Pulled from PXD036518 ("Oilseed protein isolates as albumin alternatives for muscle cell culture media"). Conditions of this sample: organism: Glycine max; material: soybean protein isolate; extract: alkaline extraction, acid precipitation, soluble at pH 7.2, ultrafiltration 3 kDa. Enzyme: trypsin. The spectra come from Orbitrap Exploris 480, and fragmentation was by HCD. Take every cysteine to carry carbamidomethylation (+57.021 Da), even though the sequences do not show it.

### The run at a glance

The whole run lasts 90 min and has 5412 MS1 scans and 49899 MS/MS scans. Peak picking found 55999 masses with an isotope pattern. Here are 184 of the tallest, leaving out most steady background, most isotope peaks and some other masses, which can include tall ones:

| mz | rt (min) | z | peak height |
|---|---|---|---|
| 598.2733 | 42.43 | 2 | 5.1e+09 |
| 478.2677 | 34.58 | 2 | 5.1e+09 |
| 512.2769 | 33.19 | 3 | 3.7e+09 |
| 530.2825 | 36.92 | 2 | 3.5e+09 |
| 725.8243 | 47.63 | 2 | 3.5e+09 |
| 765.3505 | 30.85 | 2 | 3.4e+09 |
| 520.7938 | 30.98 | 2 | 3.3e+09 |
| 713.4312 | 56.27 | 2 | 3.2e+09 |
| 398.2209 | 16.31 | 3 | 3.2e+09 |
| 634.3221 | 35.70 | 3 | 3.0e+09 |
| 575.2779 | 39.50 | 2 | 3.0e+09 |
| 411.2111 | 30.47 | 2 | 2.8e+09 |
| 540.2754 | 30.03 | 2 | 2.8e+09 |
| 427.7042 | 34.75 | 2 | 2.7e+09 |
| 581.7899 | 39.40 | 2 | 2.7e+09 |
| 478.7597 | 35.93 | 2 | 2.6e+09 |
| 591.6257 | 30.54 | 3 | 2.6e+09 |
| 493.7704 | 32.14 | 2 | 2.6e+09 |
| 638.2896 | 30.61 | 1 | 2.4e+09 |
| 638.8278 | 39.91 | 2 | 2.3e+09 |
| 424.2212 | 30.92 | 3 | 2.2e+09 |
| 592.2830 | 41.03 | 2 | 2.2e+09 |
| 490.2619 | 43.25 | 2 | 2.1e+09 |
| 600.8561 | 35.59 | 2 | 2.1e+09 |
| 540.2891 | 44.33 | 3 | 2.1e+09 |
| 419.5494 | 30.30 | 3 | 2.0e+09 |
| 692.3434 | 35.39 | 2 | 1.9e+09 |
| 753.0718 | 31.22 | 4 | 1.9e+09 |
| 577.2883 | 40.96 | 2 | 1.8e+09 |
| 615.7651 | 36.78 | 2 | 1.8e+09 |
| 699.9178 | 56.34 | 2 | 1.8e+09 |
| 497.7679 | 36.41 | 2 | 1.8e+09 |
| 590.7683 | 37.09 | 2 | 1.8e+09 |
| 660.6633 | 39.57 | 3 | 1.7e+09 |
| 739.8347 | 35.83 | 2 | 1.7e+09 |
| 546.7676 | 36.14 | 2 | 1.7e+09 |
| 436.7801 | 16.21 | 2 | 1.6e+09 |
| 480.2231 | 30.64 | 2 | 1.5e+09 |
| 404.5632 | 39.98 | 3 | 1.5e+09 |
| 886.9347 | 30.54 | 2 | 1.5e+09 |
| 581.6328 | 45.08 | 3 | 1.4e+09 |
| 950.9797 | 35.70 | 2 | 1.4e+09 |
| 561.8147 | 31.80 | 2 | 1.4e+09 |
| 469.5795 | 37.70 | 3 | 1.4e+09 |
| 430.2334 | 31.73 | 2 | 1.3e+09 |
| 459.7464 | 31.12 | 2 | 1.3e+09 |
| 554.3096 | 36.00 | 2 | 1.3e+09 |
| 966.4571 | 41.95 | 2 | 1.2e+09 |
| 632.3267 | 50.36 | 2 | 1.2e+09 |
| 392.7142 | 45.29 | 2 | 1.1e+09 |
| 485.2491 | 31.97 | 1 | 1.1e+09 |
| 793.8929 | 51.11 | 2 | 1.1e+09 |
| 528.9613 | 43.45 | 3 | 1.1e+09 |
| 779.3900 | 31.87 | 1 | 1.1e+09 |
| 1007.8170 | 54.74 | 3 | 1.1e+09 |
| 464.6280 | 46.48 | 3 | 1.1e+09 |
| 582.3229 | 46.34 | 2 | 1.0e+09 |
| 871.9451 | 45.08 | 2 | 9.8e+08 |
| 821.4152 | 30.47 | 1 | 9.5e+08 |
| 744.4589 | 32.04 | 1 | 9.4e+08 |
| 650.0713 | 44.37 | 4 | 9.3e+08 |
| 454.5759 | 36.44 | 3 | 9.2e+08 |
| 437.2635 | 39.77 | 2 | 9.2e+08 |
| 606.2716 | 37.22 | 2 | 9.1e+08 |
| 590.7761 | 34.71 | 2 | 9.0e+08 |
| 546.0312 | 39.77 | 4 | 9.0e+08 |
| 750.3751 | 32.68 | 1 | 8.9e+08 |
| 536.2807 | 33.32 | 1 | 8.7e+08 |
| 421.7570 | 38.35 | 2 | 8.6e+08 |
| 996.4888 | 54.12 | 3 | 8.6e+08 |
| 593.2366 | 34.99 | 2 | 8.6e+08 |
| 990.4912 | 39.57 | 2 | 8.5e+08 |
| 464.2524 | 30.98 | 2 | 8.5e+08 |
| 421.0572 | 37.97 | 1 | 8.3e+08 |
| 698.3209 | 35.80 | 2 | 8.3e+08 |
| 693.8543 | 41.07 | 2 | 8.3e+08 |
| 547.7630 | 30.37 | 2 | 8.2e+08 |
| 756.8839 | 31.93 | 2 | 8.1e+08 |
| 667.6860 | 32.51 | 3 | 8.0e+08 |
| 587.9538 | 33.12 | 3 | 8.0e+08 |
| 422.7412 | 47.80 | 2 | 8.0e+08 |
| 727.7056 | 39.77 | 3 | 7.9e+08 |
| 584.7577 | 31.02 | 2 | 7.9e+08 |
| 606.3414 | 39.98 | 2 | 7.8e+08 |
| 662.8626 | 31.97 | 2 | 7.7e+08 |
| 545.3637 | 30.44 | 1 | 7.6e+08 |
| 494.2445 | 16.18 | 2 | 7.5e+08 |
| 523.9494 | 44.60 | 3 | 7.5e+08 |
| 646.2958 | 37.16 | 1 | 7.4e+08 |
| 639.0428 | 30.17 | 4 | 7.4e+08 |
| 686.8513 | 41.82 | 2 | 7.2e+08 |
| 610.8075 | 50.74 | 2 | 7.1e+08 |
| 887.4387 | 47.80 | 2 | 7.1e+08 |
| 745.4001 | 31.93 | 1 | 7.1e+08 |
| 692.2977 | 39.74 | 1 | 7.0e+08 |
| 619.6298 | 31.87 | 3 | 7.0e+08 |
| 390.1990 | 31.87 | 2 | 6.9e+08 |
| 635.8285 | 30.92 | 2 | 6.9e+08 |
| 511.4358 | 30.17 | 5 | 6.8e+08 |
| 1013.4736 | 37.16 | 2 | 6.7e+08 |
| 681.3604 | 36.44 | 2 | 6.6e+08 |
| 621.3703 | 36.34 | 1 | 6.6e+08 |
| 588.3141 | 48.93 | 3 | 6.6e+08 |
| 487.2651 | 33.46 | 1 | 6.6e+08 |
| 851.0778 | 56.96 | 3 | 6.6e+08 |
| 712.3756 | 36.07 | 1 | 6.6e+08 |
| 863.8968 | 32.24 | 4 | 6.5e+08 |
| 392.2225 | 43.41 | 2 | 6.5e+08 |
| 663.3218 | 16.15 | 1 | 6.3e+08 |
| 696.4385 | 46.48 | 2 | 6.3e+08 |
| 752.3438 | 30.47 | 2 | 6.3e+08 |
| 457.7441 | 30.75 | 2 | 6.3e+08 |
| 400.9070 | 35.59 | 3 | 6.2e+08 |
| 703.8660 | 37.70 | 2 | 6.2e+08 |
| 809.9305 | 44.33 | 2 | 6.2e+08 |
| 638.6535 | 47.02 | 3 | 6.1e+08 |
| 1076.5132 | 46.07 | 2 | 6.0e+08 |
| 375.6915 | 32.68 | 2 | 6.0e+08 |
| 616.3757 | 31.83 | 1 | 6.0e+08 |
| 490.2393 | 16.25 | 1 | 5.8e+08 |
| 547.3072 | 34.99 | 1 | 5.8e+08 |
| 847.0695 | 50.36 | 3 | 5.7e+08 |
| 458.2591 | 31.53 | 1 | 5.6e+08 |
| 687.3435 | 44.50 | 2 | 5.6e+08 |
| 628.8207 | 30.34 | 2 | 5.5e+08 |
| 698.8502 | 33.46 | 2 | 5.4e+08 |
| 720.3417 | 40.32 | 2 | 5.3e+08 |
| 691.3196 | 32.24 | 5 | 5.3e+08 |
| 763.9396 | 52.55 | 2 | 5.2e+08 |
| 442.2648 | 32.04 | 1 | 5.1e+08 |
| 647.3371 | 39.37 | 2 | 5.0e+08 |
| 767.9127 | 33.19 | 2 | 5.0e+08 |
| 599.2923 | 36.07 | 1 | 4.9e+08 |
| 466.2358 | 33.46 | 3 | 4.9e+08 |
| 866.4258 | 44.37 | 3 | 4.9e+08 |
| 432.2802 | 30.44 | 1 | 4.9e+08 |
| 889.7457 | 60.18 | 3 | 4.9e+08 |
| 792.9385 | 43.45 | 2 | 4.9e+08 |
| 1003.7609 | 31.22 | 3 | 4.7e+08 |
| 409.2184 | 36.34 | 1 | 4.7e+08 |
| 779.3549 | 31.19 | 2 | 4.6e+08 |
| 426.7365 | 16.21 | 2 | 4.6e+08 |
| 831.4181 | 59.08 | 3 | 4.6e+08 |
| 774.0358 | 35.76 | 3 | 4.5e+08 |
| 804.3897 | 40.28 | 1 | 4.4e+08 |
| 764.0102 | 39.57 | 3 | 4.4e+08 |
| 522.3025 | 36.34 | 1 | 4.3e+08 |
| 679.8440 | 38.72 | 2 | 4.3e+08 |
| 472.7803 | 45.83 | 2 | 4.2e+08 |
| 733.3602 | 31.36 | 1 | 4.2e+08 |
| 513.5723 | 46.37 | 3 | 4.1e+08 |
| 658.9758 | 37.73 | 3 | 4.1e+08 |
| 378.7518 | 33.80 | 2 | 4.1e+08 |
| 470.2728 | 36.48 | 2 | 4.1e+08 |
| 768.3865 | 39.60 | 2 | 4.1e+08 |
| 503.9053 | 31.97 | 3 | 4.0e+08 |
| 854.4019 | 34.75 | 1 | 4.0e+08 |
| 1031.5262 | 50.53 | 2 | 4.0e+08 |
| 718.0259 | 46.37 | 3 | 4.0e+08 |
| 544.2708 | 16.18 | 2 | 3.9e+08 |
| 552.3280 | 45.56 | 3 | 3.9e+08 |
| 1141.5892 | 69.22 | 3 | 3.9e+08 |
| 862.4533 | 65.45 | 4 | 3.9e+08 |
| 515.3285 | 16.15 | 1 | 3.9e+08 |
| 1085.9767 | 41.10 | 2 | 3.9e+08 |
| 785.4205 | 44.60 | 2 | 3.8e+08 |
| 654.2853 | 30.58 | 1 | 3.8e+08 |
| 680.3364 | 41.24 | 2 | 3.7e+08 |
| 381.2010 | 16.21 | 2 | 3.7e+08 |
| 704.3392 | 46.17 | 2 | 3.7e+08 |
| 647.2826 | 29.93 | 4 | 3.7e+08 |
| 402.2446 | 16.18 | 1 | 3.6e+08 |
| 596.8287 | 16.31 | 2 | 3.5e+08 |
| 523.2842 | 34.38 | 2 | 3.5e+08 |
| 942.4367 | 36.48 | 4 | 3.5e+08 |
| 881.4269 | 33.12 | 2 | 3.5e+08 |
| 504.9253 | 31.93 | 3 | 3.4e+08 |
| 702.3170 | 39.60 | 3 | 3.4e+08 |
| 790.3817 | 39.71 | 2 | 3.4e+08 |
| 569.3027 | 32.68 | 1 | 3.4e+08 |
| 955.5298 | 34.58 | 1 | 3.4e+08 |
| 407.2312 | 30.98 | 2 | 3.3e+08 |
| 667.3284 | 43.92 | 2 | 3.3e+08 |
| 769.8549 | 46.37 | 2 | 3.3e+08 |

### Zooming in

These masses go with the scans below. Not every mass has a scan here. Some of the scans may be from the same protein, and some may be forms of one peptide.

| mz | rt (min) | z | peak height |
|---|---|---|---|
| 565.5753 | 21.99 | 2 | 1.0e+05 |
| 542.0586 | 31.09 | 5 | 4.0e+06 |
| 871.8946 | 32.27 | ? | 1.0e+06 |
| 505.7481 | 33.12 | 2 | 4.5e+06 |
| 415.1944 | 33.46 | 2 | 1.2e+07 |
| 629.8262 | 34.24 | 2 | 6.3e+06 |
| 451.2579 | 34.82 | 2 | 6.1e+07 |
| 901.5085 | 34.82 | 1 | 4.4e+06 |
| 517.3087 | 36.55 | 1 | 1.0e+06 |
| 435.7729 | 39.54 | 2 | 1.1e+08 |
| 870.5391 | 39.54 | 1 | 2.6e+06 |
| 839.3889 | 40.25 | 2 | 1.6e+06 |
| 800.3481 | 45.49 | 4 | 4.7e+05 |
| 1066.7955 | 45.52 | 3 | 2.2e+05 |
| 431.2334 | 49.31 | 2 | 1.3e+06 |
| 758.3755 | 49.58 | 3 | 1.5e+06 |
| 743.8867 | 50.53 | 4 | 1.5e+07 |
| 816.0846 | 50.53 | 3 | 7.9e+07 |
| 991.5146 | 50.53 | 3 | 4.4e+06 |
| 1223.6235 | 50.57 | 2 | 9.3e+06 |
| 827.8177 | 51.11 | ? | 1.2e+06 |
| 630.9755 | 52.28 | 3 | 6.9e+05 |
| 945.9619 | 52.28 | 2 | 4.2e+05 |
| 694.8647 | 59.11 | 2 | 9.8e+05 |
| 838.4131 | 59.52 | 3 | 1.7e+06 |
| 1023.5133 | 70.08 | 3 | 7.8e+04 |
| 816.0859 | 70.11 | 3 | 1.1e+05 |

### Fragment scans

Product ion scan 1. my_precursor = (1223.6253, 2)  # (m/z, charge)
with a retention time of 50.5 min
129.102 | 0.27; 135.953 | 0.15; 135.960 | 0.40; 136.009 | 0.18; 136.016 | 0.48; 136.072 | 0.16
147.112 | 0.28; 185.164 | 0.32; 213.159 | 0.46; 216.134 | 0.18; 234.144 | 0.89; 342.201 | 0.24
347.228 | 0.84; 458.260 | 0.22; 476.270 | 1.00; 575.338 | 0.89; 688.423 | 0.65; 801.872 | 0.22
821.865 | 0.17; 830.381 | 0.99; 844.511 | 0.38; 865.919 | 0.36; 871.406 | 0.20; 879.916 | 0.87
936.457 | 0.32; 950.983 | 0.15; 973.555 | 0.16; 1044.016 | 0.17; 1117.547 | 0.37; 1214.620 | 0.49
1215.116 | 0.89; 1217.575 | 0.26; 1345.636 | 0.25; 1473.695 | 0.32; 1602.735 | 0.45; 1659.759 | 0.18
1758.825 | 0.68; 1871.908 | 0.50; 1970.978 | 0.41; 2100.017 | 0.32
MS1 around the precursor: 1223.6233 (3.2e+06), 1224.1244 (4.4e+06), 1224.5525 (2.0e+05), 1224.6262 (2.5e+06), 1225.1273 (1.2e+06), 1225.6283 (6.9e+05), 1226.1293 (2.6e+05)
Marked peaks: 147.112: y1; 234.144: y2; 347.228: y3; 476.270: y4; 575.338: y5; 688.423: y6; 844.511: y8; 973.555: y9; 950.983: y16^2; 1044.016: y18^2; 1117.547: y19^2; 213.159: b2; 1217.575: b10; 1345.636: b11; 1473.695: b12; 1602.735: b13; 801.872: b13^2; 1659.759: b14; 830.381: b14^2; 1758.825: b15; 879.916: b15^2; 1871.908: b16; 936.457: b16^2; 1970.978: b17; 2100.017: b18; 129.102: y1-H2O; 216.134: y2-H2O; 458.260: y4-H2O; 821.865: b14-NH3^2; 871.406: b15-NH3^2; 185.164: a2; 1214.620: precursor-H2O^2; 1215.116: precursor-NH3^2; 342.201: internal-IVE
Best hit: VLFGEEEEQRQQEGVIVELSK (prob. 99%)
From: Beta-conglycinin beta subunit 1 (CG-4, P25974)

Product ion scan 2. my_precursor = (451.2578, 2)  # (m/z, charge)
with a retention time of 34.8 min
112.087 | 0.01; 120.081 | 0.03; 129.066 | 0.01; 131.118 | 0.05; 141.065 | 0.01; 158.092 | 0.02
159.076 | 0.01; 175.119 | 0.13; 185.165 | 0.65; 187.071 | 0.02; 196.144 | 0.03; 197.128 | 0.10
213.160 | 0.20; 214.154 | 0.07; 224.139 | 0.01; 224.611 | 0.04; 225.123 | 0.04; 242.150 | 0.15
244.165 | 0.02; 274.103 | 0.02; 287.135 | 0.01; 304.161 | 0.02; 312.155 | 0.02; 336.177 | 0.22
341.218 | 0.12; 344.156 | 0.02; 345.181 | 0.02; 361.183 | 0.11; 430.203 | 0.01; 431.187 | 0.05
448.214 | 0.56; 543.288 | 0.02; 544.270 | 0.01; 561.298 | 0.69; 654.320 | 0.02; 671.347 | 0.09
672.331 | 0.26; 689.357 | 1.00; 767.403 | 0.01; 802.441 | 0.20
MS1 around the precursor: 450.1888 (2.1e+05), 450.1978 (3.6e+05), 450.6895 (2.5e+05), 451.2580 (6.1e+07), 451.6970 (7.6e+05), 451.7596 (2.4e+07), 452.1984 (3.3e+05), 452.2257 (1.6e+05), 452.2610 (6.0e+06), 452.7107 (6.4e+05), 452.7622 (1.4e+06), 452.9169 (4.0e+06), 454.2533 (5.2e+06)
Marked peaks: 175.119: y1; 304.161: y2; 361.183: y3; 448.214: y4; 224.611: y4^2; 561.298: y5; 689.357: y6; 345.181: y6^2; 802.441: y7; 213.160: b2; 341.218: b3; 158.092: y1-NH3; 287.135: y2-NH3; 344.156: y3-NH3; 430.203: y4-H2O; 431.187: y4-NH3; 543.288: y5-H2O; 544.270: y5-NH3; 671.347: y6-H2O; 672.331: y6-NH3; 336.177: y6-H2O^2; 185.165: a2; 159.076: internal-GE-CO; 187.071: internal-GE; 214.154: internal-LQ-CO; 242.150: internal-LQ; 274.103: internal-SGE; 112.087: imm. R-NH3
Best hit: VLQISGER (prob. 99%)
From: 17.3 kDa class I heat shock protein (HSP17.3-B, P02519) (or a close relative)

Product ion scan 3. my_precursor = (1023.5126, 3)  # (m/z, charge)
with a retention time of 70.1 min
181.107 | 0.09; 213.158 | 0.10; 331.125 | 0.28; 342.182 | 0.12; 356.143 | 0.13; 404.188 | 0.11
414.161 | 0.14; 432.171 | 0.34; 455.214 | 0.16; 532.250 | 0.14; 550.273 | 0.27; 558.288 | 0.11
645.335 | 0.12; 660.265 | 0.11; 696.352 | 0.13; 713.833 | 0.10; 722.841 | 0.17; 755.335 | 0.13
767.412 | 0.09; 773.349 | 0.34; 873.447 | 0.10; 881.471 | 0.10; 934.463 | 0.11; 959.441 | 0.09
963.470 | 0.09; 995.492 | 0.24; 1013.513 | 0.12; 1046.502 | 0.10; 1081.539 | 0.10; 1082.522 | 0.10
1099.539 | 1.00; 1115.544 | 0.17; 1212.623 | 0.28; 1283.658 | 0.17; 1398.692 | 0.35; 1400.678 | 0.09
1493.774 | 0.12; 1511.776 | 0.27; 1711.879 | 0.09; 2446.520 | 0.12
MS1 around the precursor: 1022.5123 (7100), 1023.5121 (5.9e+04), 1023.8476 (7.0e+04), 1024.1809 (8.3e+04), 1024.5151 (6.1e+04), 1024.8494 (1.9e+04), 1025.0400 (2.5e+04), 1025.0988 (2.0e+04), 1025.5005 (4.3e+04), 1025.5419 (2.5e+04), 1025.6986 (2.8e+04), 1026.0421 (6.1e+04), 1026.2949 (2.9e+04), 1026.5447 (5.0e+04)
Marked peaks: -
Best hit: no reliable match

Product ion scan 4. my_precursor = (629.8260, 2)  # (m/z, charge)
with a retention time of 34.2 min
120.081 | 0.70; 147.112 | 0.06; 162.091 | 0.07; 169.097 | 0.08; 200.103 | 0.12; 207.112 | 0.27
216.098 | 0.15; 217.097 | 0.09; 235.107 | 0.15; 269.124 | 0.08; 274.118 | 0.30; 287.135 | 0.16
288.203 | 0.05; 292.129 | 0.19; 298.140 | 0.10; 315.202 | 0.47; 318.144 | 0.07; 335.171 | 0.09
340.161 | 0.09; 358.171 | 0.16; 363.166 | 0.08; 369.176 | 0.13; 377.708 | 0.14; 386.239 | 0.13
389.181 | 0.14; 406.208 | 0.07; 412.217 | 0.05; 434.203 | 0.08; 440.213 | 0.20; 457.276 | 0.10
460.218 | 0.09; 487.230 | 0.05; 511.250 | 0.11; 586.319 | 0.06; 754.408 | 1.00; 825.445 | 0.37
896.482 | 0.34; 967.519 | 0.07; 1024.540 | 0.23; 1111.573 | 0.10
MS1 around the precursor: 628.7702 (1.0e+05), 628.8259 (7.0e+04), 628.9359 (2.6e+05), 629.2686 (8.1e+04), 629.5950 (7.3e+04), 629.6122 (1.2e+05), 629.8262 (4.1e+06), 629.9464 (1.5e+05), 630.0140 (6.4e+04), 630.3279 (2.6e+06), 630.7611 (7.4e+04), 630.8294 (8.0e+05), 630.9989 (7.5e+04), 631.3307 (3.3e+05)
Marked peaks: 147.112: y1; 315.202: y3; 386.239: y4; 457.276: y5; 586.319: y6; 754.408: y8; 377.708: y8^2; 825.445: y9; 896.482: y10; 967.519: y11; 1024.540: y12; 1111.573: y13; 235.107: b2; 292.129: b3; 363.166: b4; 434.203: b5; 217.097: b2-H2O; 274.118: b3-H2O; 487.230: b6-H2O; 207.112: a2; 335.171: a4; 406.208: a5; 169.097: internal-AP; 200.103: internal-GAA; 216.098: internal-SGA; 287.135: internal-SGAA; 298.140: internal-PAE; 369.176: internal-APAE; 440.213: internal-PAEAA; 120.081: imm. F
Best hit: FSGAAAPAEAAPAK (prob. 99%)
From: Translation elongation factor EF1B beta/delta subunit guanine nucleotide exchange domain-containing protein (ELF1B, C6T034)

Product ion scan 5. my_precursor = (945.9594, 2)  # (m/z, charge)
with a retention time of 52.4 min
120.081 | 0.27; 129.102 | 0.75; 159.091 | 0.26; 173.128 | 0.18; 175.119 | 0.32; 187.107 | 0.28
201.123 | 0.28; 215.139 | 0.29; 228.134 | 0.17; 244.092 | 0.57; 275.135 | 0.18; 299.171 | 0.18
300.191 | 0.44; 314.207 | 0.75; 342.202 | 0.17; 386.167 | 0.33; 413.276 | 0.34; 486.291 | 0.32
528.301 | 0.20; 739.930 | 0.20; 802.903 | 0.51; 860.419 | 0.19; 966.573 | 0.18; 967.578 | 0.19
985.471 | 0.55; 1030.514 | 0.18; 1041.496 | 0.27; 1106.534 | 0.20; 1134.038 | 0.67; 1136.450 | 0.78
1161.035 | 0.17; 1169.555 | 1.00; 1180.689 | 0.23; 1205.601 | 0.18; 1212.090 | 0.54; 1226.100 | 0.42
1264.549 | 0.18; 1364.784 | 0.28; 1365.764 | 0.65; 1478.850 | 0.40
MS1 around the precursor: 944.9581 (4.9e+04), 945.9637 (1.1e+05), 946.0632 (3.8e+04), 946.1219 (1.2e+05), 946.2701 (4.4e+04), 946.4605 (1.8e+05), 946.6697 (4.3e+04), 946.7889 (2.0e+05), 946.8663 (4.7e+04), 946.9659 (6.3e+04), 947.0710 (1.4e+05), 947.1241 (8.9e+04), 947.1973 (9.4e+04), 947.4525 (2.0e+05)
Marked peaks: 1136.450: y9; 1264.549: y10; 187.107: b2; 300.191: b3; 413.276: b4; 528.301: b5; 129.102: y1-H2O; 159.091: imm. W
Best hit: SVLLDVKPWDDETDMK (prob. 90%)
From: Translation elongation factor EF1B beta/delta subunit guanine nucleotide exchange domain-containing protein (ELF1B, C6T034)

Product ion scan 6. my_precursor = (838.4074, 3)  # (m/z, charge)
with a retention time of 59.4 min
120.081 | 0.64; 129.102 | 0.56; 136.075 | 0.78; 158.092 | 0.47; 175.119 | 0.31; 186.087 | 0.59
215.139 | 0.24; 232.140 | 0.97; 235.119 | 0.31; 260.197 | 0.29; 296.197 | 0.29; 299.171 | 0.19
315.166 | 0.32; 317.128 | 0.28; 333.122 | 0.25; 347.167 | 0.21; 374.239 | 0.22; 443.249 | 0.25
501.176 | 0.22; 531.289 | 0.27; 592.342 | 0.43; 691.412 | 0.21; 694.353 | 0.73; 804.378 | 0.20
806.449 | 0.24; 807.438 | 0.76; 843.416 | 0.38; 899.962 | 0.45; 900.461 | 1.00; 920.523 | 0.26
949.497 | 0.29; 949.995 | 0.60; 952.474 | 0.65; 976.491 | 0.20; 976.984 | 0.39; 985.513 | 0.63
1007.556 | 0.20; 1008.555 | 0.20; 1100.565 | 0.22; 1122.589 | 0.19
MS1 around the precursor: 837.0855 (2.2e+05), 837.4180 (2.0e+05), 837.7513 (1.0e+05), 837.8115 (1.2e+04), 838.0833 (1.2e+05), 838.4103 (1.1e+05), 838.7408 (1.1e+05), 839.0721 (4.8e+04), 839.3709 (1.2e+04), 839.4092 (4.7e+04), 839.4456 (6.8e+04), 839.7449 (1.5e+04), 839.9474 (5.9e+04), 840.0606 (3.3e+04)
Marked peaks: 260.197: y2; 374.239: y3; 592.342: y5; 691.412: y6; 215.139: b2; 443.249: b4; 296.197: b3-H2O; 501.176: internal-EPCN; 120.081: imm. F; 136.075: imm. Y
Best hit: LTVEPCNEYIQSCDIVAFNKI (prob. 90%)
From: Translation elongation factor EF1B beta/delta subunit guanine nucleotide exchange domain-containing protein (ELF1B, C6T034)

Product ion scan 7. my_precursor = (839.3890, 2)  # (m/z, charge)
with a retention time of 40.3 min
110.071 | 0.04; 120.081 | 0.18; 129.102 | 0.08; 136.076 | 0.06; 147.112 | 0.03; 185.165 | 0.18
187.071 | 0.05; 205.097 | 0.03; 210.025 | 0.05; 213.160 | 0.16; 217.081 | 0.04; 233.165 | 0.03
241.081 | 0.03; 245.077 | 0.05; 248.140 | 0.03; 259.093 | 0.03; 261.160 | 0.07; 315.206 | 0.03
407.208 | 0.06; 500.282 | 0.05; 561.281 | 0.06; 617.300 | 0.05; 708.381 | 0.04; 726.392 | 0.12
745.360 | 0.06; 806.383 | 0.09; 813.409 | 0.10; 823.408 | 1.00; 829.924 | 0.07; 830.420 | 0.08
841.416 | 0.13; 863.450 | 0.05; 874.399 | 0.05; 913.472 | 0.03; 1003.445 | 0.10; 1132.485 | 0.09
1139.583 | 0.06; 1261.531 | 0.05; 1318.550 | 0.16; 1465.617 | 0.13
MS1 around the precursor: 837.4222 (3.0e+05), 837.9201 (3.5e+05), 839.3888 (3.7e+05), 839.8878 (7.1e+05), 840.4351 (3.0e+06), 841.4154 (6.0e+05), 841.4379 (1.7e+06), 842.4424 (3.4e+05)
Marked peaks: 617.300: y5; 745.360: y6; 874.399: y7; 1003.445: y8; 1132.485: y9; 1261.531: y10; 1318.550: y11; 1465.617: y12; 213.160: b2; 187.071: y2-H2O; 185.165: a2; 120.081: imm. F
Best hit: VLFGEEEEQRQQEG (prob. 99%)
From: Beta-conglycinin beta subunit 1 (CG-4, P25974)

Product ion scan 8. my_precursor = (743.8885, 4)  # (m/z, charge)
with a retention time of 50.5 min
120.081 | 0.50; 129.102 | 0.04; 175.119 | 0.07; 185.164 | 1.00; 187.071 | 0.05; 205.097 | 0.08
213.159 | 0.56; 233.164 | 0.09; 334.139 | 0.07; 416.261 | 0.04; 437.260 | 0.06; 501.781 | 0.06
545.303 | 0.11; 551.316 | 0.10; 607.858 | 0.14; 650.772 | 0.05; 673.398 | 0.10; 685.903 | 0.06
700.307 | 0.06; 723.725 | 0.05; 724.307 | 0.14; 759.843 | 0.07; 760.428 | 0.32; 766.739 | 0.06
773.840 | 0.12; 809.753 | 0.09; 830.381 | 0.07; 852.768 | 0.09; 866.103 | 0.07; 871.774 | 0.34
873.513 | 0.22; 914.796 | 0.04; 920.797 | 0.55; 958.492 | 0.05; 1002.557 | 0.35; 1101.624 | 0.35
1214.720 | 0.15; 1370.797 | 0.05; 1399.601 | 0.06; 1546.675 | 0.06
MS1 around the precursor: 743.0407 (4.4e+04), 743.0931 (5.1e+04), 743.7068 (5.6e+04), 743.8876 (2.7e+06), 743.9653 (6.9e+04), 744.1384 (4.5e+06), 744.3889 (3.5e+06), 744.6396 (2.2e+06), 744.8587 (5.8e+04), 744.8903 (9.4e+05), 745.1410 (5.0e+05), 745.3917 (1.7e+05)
Against scan 1, this peptide measures about 526.29 Da heavier. Recurring here: that scan's b2 and b14^2. Shifted by that mass: scan 1's y1 to 673.398 (y5 here), y2 to 760.428 (y6 here), y3 to 873.513 (y7 here), y4 to 1002.557 (y8 here), y5 to 1101.624 (y9 here).
Marked peaks: 175.119: y1; 416.261: y3; 545.303: y4; 673.398: y5; 760.428: y6; 873.513: y7; 437.260: y7^2; 1002.557: y8; 501.781: y8^2; 1101.624: y9; 551.316: y9^2; 607.858: y10^2; 1370.797: y12; 685.903: y12^2; 723.725: y18^3; 766.739: y19^3; 809.753: y20^3; 852.768: y21^3; 871.774: y22^3; 920.797: y23^3; 958.492: y24^3; 213.159: b2; 830.381: b14^2; 185.164: a2; 187.071: internal-GE; 205.097: internal-FG; 334.139: internal-FGE; 120.081: imm. F
Best hit: VLFGEEEEQRQQEGVIVELSKEQIR (prob. 99%)
From: Beta-conglycinin beta subunit 1 (CG-4, P25974)

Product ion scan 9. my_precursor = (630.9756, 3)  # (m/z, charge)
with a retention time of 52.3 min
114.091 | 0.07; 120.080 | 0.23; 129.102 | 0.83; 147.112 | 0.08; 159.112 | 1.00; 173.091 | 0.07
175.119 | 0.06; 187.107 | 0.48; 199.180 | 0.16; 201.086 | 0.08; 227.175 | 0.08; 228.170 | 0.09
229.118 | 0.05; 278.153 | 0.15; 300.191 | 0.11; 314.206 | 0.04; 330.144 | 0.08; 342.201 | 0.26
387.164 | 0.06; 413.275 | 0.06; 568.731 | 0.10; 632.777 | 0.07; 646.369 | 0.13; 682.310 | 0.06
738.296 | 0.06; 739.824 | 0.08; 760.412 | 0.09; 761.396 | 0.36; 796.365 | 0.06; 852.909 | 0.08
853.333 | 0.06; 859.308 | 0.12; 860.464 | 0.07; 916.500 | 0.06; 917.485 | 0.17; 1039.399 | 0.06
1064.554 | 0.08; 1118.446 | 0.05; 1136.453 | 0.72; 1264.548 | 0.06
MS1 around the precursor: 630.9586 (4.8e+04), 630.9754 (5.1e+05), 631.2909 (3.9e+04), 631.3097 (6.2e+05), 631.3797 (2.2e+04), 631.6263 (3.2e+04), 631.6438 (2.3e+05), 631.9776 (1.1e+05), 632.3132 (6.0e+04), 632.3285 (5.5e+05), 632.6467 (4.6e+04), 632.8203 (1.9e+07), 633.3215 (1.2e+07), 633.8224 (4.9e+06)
The same neutral mass as scan 5, at another charge and at about the same time. Shared peaks include that scan's b2, b3, b4, y9 and y10.
Marked peaks: 147.112: y1; 278.153: y2; 738.296: y6; 1039.399: y8; 1136.453: y9; 568.731: y9^2; 1264.548: y10; 632.777: y10^2; 682.310: y11^2; 739.824: y12^2; 796.365: y13^2; 852.909: y14^2; 187.107: b2; 300.191: b3; 413.275: b4; 129.102: y1-H2O; 1118.446: y9-H2O; 159.112: a2; 199.180: internal-LL-CO; 227.175: internal-LL; 228.170: internal-VK; 229.118: internal-LD; 342.201: internal-LLD
Best hit: SVLLDVKPWDDETDMK (prob. 99%)
From: Translation elongation factor EF1B beta/delta subunit guanine nucleotide exchange domain-containing protein (ELF1B, C6T034)

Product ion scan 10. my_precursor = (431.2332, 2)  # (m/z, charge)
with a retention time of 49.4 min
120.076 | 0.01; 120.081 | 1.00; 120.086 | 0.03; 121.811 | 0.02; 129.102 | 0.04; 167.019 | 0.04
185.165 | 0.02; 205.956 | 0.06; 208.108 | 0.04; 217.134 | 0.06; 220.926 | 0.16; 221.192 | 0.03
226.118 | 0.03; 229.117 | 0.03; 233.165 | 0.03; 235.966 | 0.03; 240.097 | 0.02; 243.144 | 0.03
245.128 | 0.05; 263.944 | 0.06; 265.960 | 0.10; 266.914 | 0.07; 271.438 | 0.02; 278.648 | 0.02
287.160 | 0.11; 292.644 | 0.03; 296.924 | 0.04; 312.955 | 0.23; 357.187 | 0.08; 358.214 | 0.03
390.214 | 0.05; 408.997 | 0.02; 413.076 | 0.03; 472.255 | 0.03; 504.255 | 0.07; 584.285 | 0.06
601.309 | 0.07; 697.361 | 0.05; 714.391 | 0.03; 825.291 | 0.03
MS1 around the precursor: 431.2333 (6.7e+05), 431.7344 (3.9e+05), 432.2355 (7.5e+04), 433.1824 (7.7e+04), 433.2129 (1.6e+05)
Marked peaks: -
Best hit: unidentified

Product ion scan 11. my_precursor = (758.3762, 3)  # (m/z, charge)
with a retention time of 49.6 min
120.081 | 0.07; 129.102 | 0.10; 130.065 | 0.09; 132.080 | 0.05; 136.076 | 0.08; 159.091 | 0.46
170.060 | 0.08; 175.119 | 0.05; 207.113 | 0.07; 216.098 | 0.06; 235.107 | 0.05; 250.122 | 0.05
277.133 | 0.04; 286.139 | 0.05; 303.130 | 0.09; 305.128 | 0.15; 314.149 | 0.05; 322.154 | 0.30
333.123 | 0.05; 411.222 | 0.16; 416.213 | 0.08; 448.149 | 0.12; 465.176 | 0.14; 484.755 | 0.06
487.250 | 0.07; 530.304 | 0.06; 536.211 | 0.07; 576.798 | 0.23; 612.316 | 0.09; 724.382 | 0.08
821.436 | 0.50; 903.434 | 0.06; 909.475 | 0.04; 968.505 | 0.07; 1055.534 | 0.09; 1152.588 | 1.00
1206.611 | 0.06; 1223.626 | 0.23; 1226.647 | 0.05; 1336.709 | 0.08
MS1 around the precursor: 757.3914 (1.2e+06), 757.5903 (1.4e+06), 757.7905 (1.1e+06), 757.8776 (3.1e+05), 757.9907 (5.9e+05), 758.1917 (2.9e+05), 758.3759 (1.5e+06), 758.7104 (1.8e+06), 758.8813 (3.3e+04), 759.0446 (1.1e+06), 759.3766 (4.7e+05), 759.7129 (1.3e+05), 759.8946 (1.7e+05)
Marked peaks: 175.119: y1; 530.304: y5; 724.382: y7; 821.436: y8; 411.222: y8^2; 968.505: y9; 484.755: y9^2; 1055.534: y10; 1152.588: y11; 576.798: y11^2; 1223.626: y12; 612.316: y12^2; 1336.709: y13; 465.176: b3; 536.211: b4; 322.154: a2; 207.113: internal-SF-CO; 216.098: internal-SQ; 235.107: internal-SF; 286.139: internal-DAV; 303.130: internal-SSQ; 416.213: internal-SSQL; 120.081: imm. F; 136.076: imm. Y; 159.091: imm. W
Best hit: WYDAVSSQLAPSFPGHAQGVR (prob. 99%)
From: Translation elongation factor EF1B beta/delta subunit guanine nucleotide exchange domain-containing protein (ELF1B, C6T034)

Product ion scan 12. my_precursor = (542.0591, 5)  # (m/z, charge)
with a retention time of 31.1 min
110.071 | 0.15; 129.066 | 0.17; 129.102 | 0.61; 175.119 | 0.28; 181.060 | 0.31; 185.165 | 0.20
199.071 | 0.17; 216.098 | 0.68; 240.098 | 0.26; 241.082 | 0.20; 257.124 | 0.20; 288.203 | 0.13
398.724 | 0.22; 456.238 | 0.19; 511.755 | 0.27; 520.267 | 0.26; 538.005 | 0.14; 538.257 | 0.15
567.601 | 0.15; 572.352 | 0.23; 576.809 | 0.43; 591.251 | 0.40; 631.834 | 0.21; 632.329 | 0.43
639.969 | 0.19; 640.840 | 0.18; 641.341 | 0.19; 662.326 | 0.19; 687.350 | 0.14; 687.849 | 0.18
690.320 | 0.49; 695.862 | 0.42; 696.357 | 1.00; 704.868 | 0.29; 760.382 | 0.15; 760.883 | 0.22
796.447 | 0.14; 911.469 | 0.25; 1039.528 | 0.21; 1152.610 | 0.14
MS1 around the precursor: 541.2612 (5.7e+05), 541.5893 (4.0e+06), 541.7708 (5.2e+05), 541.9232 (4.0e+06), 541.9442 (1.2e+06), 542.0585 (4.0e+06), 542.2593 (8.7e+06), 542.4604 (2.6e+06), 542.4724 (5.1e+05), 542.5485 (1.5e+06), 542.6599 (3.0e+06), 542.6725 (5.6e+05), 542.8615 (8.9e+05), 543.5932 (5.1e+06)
Marked peaks: 175.119: y1; 639.969: y15^3; 591.251: b5; 690.320: b6; 662.326: a6; 110.071: imm. H
Best hit: DRDFGVVAEQQQQHHQEDQQKR (prob. 60%)
From: Late embryongenesis abundant protein (MP2, Q39871), if the peptide is right

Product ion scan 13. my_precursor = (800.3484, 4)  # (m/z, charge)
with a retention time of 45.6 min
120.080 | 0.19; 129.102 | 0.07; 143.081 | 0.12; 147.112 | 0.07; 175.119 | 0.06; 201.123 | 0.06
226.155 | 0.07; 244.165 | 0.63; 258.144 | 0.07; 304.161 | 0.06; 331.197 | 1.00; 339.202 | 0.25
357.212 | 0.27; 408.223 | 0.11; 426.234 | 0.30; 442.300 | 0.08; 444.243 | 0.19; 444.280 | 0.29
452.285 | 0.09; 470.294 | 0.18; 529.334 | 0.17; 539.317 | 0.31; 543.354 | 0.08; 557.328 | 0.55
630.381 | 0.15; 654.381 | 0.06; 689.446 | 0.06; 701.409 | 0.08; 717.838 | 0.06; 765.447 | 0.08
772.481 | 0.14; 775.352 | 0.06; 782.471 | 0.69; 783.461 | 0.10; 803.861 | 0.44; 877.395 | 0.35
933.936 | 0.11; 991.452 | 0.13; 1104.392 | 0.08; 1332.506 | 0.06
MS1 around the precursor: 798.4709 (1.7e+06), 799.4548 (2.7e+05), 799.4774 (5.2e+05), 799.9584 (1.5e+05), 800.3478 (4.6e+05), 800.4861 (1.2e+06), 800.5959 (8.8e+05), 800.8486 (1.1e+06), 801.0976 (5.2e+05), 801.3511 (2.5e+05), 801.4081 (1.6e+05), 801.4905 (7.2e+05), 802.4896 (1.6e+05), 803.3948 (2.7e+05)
Marked peaks: 175.119: y1; 304.161: y2; 717.838: y12^2; 775.352: y13^2; 803.861: y14^2; 877.395: y15^2; 933.936: y16^2; 991.452: y17^2; 143.081: b2; 1104.392: b11; 1332.506: b13; 120.080: imm. F
Best hit: AAATAEEDDDDLDLFGDETEEDKKAAEER (prob. 90%)
From: Translation elongation factor EF1B beta/delta subunit guanine nucleotide exchange domain-containing protein (ELF1B, C6T034)

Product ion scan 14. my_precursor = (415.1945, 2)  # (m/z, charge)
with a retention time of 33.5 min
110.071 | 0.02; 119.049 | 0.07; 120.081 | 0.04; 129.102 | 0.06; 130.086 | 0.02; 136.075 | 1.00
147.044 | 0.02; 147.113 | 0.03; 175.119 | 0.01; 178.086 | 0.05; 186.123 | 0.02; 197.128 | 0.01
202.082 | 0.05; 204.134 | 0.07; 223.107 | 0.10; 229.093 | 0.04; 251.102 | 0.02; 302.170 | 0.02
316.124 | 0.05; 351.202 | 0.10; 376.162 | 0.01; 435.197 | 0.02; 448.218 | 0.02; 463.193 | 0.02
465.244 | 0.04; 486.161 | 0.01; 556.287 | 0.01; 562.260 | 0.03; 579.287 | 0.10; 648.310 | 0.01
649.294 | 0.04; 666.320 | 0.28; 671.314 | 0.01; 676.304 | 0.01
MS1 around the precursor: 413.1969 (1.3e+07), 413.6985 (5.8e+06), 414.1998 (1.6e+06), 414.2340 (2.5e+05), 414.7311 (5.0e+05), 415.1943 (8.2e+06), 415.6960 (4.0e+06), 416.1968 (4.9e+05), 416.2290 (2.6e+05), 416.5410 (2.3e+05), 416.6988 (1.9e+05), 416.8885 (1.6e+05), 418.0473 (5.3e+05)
Marked peaks: 147.113: y1; 351.202: y3; 465.244: y4; 666.320: y6; 129.102: y1-H2O; 130.086: y1-NH3; 448.218: y4-NH3; 648.310: y6-H2O; 649.294: y6-NH3; 202.082: internal-NS; 316.124: internal-NSN; 120.081: imm. F; 136.075: imm. Y
Best hit: YNSNGFK (prob. 80%)

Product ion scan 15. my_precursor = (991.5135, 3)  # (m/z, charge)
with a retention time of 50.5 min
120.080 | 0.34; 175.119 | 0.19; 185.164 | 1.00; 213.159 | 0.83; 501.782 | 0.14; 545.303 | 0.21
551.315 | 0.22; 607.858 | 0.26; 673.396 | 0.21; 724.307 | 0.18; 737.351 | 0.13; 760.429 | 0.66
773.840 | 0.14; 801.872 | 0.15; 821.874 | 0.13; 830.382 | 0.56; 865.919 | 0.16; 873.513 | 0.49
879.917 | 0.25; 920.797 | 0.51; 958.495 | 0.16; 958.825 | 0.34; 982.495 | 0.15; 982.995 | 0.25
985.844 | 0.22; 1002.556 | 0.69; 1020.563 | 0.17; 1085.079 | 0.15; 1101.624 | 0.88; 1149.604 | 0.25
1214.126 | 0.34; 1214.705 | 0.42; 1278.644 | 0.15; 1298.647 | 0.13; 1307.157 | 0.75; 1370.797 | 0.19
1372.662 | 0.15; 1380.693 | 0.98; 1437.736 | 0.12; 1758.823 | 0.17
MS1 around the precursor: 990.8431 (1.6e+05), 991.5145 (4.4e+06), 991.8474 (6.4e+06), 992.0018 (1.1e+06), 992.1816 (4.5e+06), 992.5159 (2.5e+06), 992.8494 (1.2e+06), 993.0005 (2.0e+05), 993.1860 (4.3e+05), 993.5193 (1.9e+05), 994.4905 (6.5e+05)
Same neutral mass as scan 8, at another charge and at about the same time. Recurring here: scan 8's y8, y8^2, y9, y9^2, y10^2, y12, y23^3 and y24^3.
Marked peaks: 175.119: y1; 545.303: y4; 673.396: y5; 760.429: y6; 873.513: y7; 1002.556: y8; 501.782: y8^2; 1101.624: y9; 551.315: y9^2; 1214.705: y10; 607.858: y10^2; 1370.797: y12; 1020.563: y17^2; 1085.079: y18^2; 1149.604: y19^2; 1214.126: y20^2; 1278.644: y21^2; 1307.157: y22^2; 1380.693: y23^2; 920.797: y23^3; 958.495: y24^3; 213.159: b2; 737.351: b12^2; 801.872: b13^2; 830.382: b14^2; 1758.823: b15; 879.917: b15^2; 1298.647: y22-NH3^2; 821.874: b14-NH3^2; 185.164: a2; 985.844: precursor-NH3^3; 120.080: imm. F; 958.825: y24^3 iso1
Best hit: VLFGEEEEQRQQEGVIVELSKEQIR (prob. 99%)
From: Beta-conglycinin beta subunit 1 (CG-4, P25974)

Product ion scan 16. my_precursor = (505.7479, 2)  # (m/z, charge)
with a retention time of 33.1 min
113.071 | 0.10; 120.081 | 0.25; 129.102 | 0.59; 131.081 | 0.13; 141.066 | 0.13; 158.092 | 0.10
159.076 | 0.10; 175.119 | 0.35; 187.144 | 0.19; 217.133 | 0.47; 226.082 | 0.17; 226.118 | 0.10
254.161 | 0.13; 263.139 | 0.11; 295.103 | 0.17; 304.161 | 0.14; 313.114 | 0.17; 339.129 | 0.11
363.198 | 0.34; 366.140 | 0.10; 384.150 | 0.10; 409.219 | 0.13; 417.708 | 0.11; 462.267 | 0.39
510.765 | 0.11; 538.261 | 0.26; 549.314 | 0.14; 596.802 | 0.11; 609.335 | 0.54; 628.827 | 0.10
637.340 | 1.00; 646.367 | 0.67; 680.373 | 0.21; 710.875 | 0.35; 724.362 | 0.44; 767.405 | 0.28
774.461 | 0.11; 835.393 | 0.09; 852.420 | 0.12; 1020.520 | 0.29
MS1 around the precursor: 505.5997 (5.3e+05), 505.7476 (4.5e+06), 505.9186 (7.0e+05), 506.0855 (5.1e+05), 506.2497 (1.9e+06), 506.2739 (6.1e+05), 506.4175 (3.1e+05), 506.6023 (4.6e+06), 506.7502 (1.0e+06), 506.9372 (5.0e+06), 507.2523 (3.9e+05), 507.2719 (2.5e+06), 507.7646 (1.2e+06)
Marked peaks: 175.119: y1; 363.198: y3; 462.267: y4; 609.335: y5; 680.373: y6; 767.405: y7; 158.092: y1-NH3; 226.082: b2-H2O; 313.114: b3-H2O; 384.150: b4-H2O; 120.081: imm. F
Best hit: ENSAFVSTR (prob. 99%)
From: 17.3 kDa class I heat shock protein (HSP17.3-B, P02519) (or a close relative)

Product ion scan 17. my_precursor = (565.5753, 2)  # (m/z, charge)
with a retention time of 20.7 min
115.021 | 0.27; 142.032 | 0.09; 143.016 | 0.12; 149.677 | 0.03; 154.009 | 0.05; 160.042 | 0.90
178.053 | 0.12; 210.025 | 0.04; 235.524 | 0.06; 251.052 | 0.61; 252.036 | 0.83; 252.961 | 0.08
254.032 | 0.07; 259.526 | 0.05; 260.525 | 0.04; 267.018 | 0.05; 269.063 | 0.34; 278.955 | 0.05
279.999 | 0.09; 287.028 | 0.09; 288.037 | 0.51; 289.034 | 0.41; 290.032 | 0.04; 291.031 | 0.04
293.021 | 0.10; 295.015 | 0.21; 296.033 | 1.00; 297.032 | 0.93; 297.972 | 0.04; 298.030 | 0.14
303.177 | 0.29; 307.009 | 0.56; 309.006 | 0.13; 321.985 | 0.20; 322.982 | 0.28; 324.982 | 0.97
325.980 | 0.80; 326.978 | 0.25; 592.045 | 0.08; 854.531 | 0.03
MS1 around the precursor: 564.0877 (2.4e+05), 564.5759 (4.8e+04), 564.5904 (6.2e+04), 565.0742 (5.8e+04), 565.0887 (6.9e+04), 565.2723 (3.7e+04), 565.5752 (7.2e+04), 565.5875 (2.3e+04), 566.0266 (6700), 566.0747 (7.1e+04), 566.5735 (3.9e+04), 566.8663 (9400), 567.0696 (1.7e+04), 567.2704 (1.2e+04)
Marked peaks: -
Best hit: unassigned

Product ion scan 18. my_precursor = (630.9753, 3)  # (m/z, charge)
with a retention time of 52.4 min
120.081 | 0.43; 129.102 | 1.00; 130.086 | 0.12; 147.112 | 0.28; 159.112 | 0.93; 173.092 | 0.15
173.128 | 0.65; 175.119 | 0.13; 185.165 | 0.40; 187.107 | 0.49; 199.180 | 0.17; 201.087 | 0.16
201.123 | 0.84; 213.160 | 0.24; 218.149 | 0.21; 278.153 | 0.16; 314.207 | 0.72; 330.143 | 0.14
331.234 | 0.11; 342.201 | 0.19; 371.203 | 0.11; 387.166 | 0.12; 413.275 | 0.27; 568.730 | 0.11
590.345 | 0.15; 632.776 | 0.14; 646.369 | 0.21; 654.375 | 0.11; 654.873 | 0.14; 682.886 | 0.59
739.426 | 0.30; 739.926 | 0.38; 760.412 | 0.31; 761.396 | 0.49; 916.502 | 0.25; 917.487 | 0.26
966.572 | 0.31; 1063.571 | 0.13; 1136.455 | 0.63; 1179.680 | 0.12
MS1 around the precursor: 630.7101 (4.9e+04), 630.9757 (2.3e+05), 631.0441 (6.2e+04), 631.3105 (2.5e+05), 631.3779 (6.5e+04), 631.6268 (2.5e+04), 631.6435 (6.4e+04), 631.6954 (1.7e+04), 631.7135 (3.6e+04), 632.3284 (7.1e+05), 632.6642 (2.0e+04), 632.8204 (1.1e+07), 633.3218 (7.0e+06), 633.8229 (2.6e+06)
The same neutral mass as scan 5, at another charge and at about the same time. Shared peaks include that scan's b2, b4 and y9.
Marked peaks: 147.112: y1; 278.153: y2; 1136.455: y9; 568.730: y9^2; 632.776: y10^2; 187.107: b2; 413.275: b4; 129.102: y1-H2O; 130.086: y1-NH3; 159.112: a2; 342.201: internal-LLD
Best hit: SVLLDVKPWDDETDMK (prob. 90%)
From: Translation elongation factor EF1B beta/delta subunit guanine nucleotide exchange domain-containing protein (ELF1B, C6T034)

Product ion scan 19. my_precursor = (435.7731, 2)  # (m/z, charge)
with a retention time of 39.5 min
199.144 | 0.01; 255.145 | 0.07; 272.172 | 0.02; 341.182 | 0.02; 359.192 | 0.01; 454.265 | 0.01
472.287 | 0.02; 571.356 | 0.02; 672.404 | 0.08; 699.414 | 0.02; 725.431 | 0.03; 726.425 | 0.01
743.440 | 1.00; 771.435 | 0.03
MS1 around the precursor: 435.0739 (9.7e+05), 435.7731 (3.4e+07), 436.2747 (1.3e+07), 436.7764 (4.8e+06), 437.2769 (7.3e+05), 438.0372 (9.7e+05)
Marked peaks: 272.172: y2; 472.287: y4; 672.404: y6; 199.144: b2; 255.145: y2-NH3
Best hit: VVSLSIPR (prob. 75%)

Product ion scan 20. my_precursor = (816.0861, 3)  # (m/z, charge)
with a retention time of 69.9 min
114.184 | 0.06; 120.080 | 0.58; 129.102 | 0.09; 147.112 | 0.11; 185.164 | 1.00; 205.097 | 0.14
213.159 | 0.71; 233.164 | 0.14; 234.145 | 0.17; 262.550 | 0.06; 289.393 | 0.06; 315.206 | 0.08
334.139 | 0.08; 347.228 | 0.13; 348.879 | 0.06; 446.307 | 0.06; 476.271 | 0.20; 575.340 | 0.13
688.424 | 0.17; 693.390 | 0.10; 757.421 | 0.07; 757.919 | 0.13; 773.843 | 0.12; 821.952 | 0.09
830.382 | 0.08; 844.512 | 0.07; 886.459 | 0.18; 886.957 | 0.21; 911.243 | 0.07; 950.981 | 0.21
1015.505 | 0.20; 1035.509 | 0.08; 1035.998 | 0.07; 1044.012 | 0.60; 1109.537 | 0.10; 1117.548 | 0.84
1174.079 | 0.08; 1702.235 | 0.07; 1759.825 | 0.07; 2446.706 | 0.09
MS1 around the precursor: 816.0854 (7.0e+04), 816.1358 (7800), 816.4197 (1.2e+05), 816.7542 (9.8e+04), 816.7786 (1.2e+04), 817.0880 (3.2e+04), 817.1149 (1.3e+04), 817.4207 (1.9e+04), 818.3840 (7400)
Same neutral mass as scan 1, at another charge, but 19 min later. The peaks in common include scan 1's y3, y4, y5, y6, y8, y16^2, y18^2 and y19^2.
Marked peaks: 147.112: y1; 234.145: y2; 347.228: y3; 476.271: y4; 575.340: y5; 688.424: y6; 844.512: y8; 693.390: y12^2; 757.421: y13^2; 886.459: y15^2; 950.981: y16^2; 1015.505: y17^2; 1044.012: y18^2; 1117.548: y19^2; 213.159: b2; 830.382: b14^2; 129.102: y1-H2O; 1035.509: y18-NH3^2; 185.164: a2; 205.097: internal-FG; 334.139: internal-FGE; 120.080: imm. F; 886.957: y15^2 iso1
Best hit: VLFGEEEEQRQQEGVIVELSK (prob. 99%)
From: Beta-conglycinin beta subunit 1 (CG-4, P25974)

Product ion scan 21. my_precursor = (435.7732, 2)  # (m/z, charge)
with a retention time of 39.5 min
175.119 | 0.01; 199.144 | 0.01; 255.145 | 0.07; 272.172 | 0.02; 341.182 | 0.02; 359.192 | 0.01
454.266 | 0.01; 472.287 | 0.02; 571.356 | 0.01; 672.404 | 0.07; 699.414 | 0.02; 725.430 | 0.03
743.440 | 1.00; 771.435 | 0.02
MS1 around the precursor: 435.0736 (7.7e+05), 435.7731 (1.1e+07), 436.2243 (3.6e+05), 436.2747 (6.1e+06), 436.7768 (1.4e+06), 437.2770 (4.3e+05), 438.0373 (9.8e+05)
Marked peaks: 175.119: y1; 272.172: y2; 472.287: y4; 672.404: y6; 199.144: b2; 255.145: y2-NH3
Best hit: VVSLSIPR (prob. 85%)

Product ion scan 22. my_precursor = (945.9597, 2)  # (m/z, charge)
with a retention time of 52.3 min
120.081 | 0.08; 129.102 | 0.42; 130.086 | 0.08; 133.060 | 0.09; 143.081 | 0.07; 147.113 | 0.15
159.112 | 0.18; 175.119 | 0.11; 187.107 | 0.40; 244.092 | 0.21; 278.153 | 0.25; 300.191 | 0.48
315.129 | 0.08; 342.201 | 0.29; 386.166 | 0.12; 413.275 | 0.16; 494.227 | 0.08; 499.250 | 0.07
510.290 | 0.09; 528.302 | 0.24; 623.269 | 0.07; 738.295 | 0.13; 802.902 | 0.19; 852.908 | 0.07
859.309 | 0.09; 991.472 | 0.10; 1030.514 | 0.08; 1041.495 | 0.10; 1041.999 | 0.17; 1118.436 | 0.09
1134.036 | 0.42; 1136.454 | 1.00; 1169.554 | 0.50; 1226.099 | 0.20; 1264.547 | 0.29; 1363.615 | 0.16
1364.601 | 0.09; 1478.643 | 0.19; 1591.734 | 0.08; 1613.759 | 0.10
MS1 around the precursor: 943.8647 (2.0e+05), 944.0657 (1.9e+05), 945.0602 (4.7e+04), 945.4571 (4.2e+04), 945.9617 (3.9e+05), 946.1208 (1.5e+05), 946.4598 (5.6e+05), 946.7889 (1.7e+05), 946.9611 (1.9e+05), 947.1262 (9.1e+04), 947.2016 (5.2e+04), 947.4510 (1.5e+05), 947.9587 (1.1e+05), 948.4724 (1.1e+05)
The same neutral mass as scan 9, at another charge and at about the same time. The peaks in common include that scan's b3, b4, y1, y2, y6, y9, y10 and y14^2.
Marked peaks: 147.113: y1; 278.153: y2; 494.227: y4; 623.269: y5; 738.295: y6; 1136.454: y9; 1264.547: y10; 1363.615: y11; 1478.643: y12; 1591.734: y13; 852.908: y14^2; 187.107: b2; 300.191: b3; 413.275: b4; 528.302: b5; 1613.759: b14; 129.102: y1-H2O; 130.086: y1-NH3; 1118.436: y9-H2O; 510.290: b5-H2O; 159.112: a2; 342.201: internal-LLD
Best hit: SVLLDVKPWDDETDMK (prob. 99%)
From: Translation elongation factor EF1B beta/delta subunit guanine nucleotide exchange domain-containing protein (ELF1B, C6T034)

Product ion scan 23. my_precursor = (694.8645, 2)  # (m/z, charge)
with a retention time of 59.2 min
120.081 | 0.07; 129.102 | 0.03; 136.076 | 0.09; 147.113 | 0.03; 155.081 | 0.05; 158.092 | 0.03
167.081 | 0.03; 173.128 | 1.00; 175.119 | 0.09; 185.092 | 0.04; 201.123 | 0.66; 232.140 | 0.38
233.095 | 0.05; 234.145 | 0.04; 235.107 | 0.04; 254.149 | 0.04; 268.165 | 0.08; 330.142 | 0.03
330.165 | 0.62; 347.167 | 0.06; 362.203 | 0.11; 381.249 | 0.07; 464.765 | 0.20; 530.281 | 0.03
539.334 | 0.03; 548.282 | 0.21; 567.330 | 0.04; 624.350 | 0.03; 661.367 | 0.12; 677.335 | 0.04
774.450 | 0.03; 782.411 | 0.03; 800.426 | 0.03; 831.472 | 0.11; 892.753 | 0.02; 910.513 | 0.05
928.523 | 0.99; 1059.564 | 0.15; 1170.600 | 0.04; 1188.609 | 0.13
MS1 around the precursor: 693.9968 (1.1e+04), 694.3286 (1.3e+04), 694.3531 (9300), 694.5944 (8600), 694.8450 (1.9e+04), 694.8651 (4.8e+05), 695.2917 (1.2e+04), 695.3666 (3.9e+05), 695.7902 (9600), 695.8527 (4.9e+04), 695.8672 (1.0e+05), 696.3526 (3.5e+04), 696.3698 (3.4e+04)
Marked peaks: 147.113: y1; 234.145: y2; 362.203: y4; 548.282: y5; 661.367: y6; 774.450: y7; 831.472: y8; 928.523: y9; 464.765: y9^2; 1059.564: y10; 530.281: y10^2; 1188.609: y11; 201.123: b2; 330.165: b3; 129.102: y1-H2O; 910.513: y9-H2O; 1170.600: y11-H2O; 173.128: a2; 155.081: internal-PG; 268.165: internal-PGL; 381.249: internal-PGLL; 567.330: internal-PGLLW; 624.350: internal-PGLLWG
Best hit: SIEMPGLLWGASK (prob. 99%)
From: Translation elongation factor EF1B beta/delta subunit guanine nucleotide exchange domain-containing protein (ELF1B, C6T034)

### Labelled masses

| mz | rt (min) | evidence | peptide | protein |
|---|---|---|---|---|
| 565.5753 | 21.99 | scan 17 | no label | - |
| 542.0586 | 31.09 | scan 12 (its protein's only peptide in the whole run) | DRDFGVVAEQQQQHHQEDQQKR (uncertain) | MP2, if the peptide is right (rests on one peptide) |
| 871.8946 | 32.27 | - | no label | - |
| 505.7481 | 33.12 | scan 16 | ENSAFVSTR | HSP17.3-B (or a close relative) |
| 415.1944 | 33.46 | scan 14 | YNSNGFK (uncertain) | - |
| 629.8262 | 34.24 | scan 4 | FSGAAAPAEAAPAK | ELF1B |
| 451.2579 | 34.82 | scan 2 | VLQISGER | HSP17.3-B (or a close relative) |
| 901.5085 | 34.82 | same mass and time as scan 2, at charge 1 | VLQISGER | HSP17.3-B (or a close relative) |
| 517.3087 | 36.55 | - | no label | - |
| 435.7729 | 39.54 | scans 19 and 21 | VVSLSIPR | - |
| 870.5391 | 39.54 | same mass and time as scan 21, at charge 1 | VVSLSIPR | - |
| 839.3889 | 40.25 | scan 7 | VLFGEEEEQRQQEG | CG-4 |
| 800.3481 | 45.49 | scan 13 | AAATAEEDDDDLDLFGDETEEDKKAAEER | ELF1B |
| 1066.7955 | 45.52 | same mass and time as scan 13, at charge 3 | AAATAEEDDDDLDLFGDETEEDKKAAEER | ELF1B |
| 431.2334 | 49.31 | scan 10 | no label | - |
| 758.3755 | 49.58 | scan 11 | WYDAVSSQLAPSFPGHAQGVR | ELF1B |
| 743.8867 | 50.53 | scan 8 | VLFGEEEEQRQQEGVIVELSKEQIR | CG-4 |
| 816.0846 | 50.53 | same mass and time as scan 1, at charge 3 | VLFGEEEEQRQQEGVIVELSK | CG-4 |
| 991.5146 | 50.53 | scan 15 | VLFGEEEEQRQQEGVIVELSKEQIR | CG-4 |
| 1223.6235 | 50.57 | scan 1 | VLFGEEEEQRQQEGVIVELSK | CG-4 |
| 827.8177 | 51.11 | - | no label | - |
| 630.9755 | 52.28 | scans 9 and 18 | SVLLDVKPWDDETDMK | ELF1B |
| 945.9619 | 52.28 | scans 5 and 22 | SVLLDVKPWDDETDMK | ELF1B |
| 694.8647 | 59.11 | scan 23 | SIEMPGLLWGASK | ELF1B |
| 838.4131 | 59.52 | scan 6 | LTVEPCNEYIQSCDIVAFNKI | ELF1B |
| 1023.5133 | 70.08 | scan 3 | no label | - |
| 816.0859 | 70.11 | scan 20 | VLFGEEEEQRQQEGVIVELSK | CG-4 |

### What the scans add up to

- Scans 1, 7, 8, 15 and 20: 3 peptides of Beta-conglycinin beta subunit 1 (CG-4, P25974). These scans cover residues 195-219 of its 439 residues.
- Scans 2 and 16: 2 peptides of 17.3 kDa class I heat shock protein (HSP17.3-B, P02519). These scans cover residues 39-47 and 80-87 of its 153 residues. Each could also come from a close relative.
- Scans 4, 5, 6, 9, 11, 13, 18, 22 and 23: 6 peptides of Translation elongation factor EF1B beta/delta subunit guanine nucleotide exchange domain-containing protein (ELF1B, C6T034). These scans cover residues 57-120, 136-151, 159-171 and 203-223 of its 223 residues.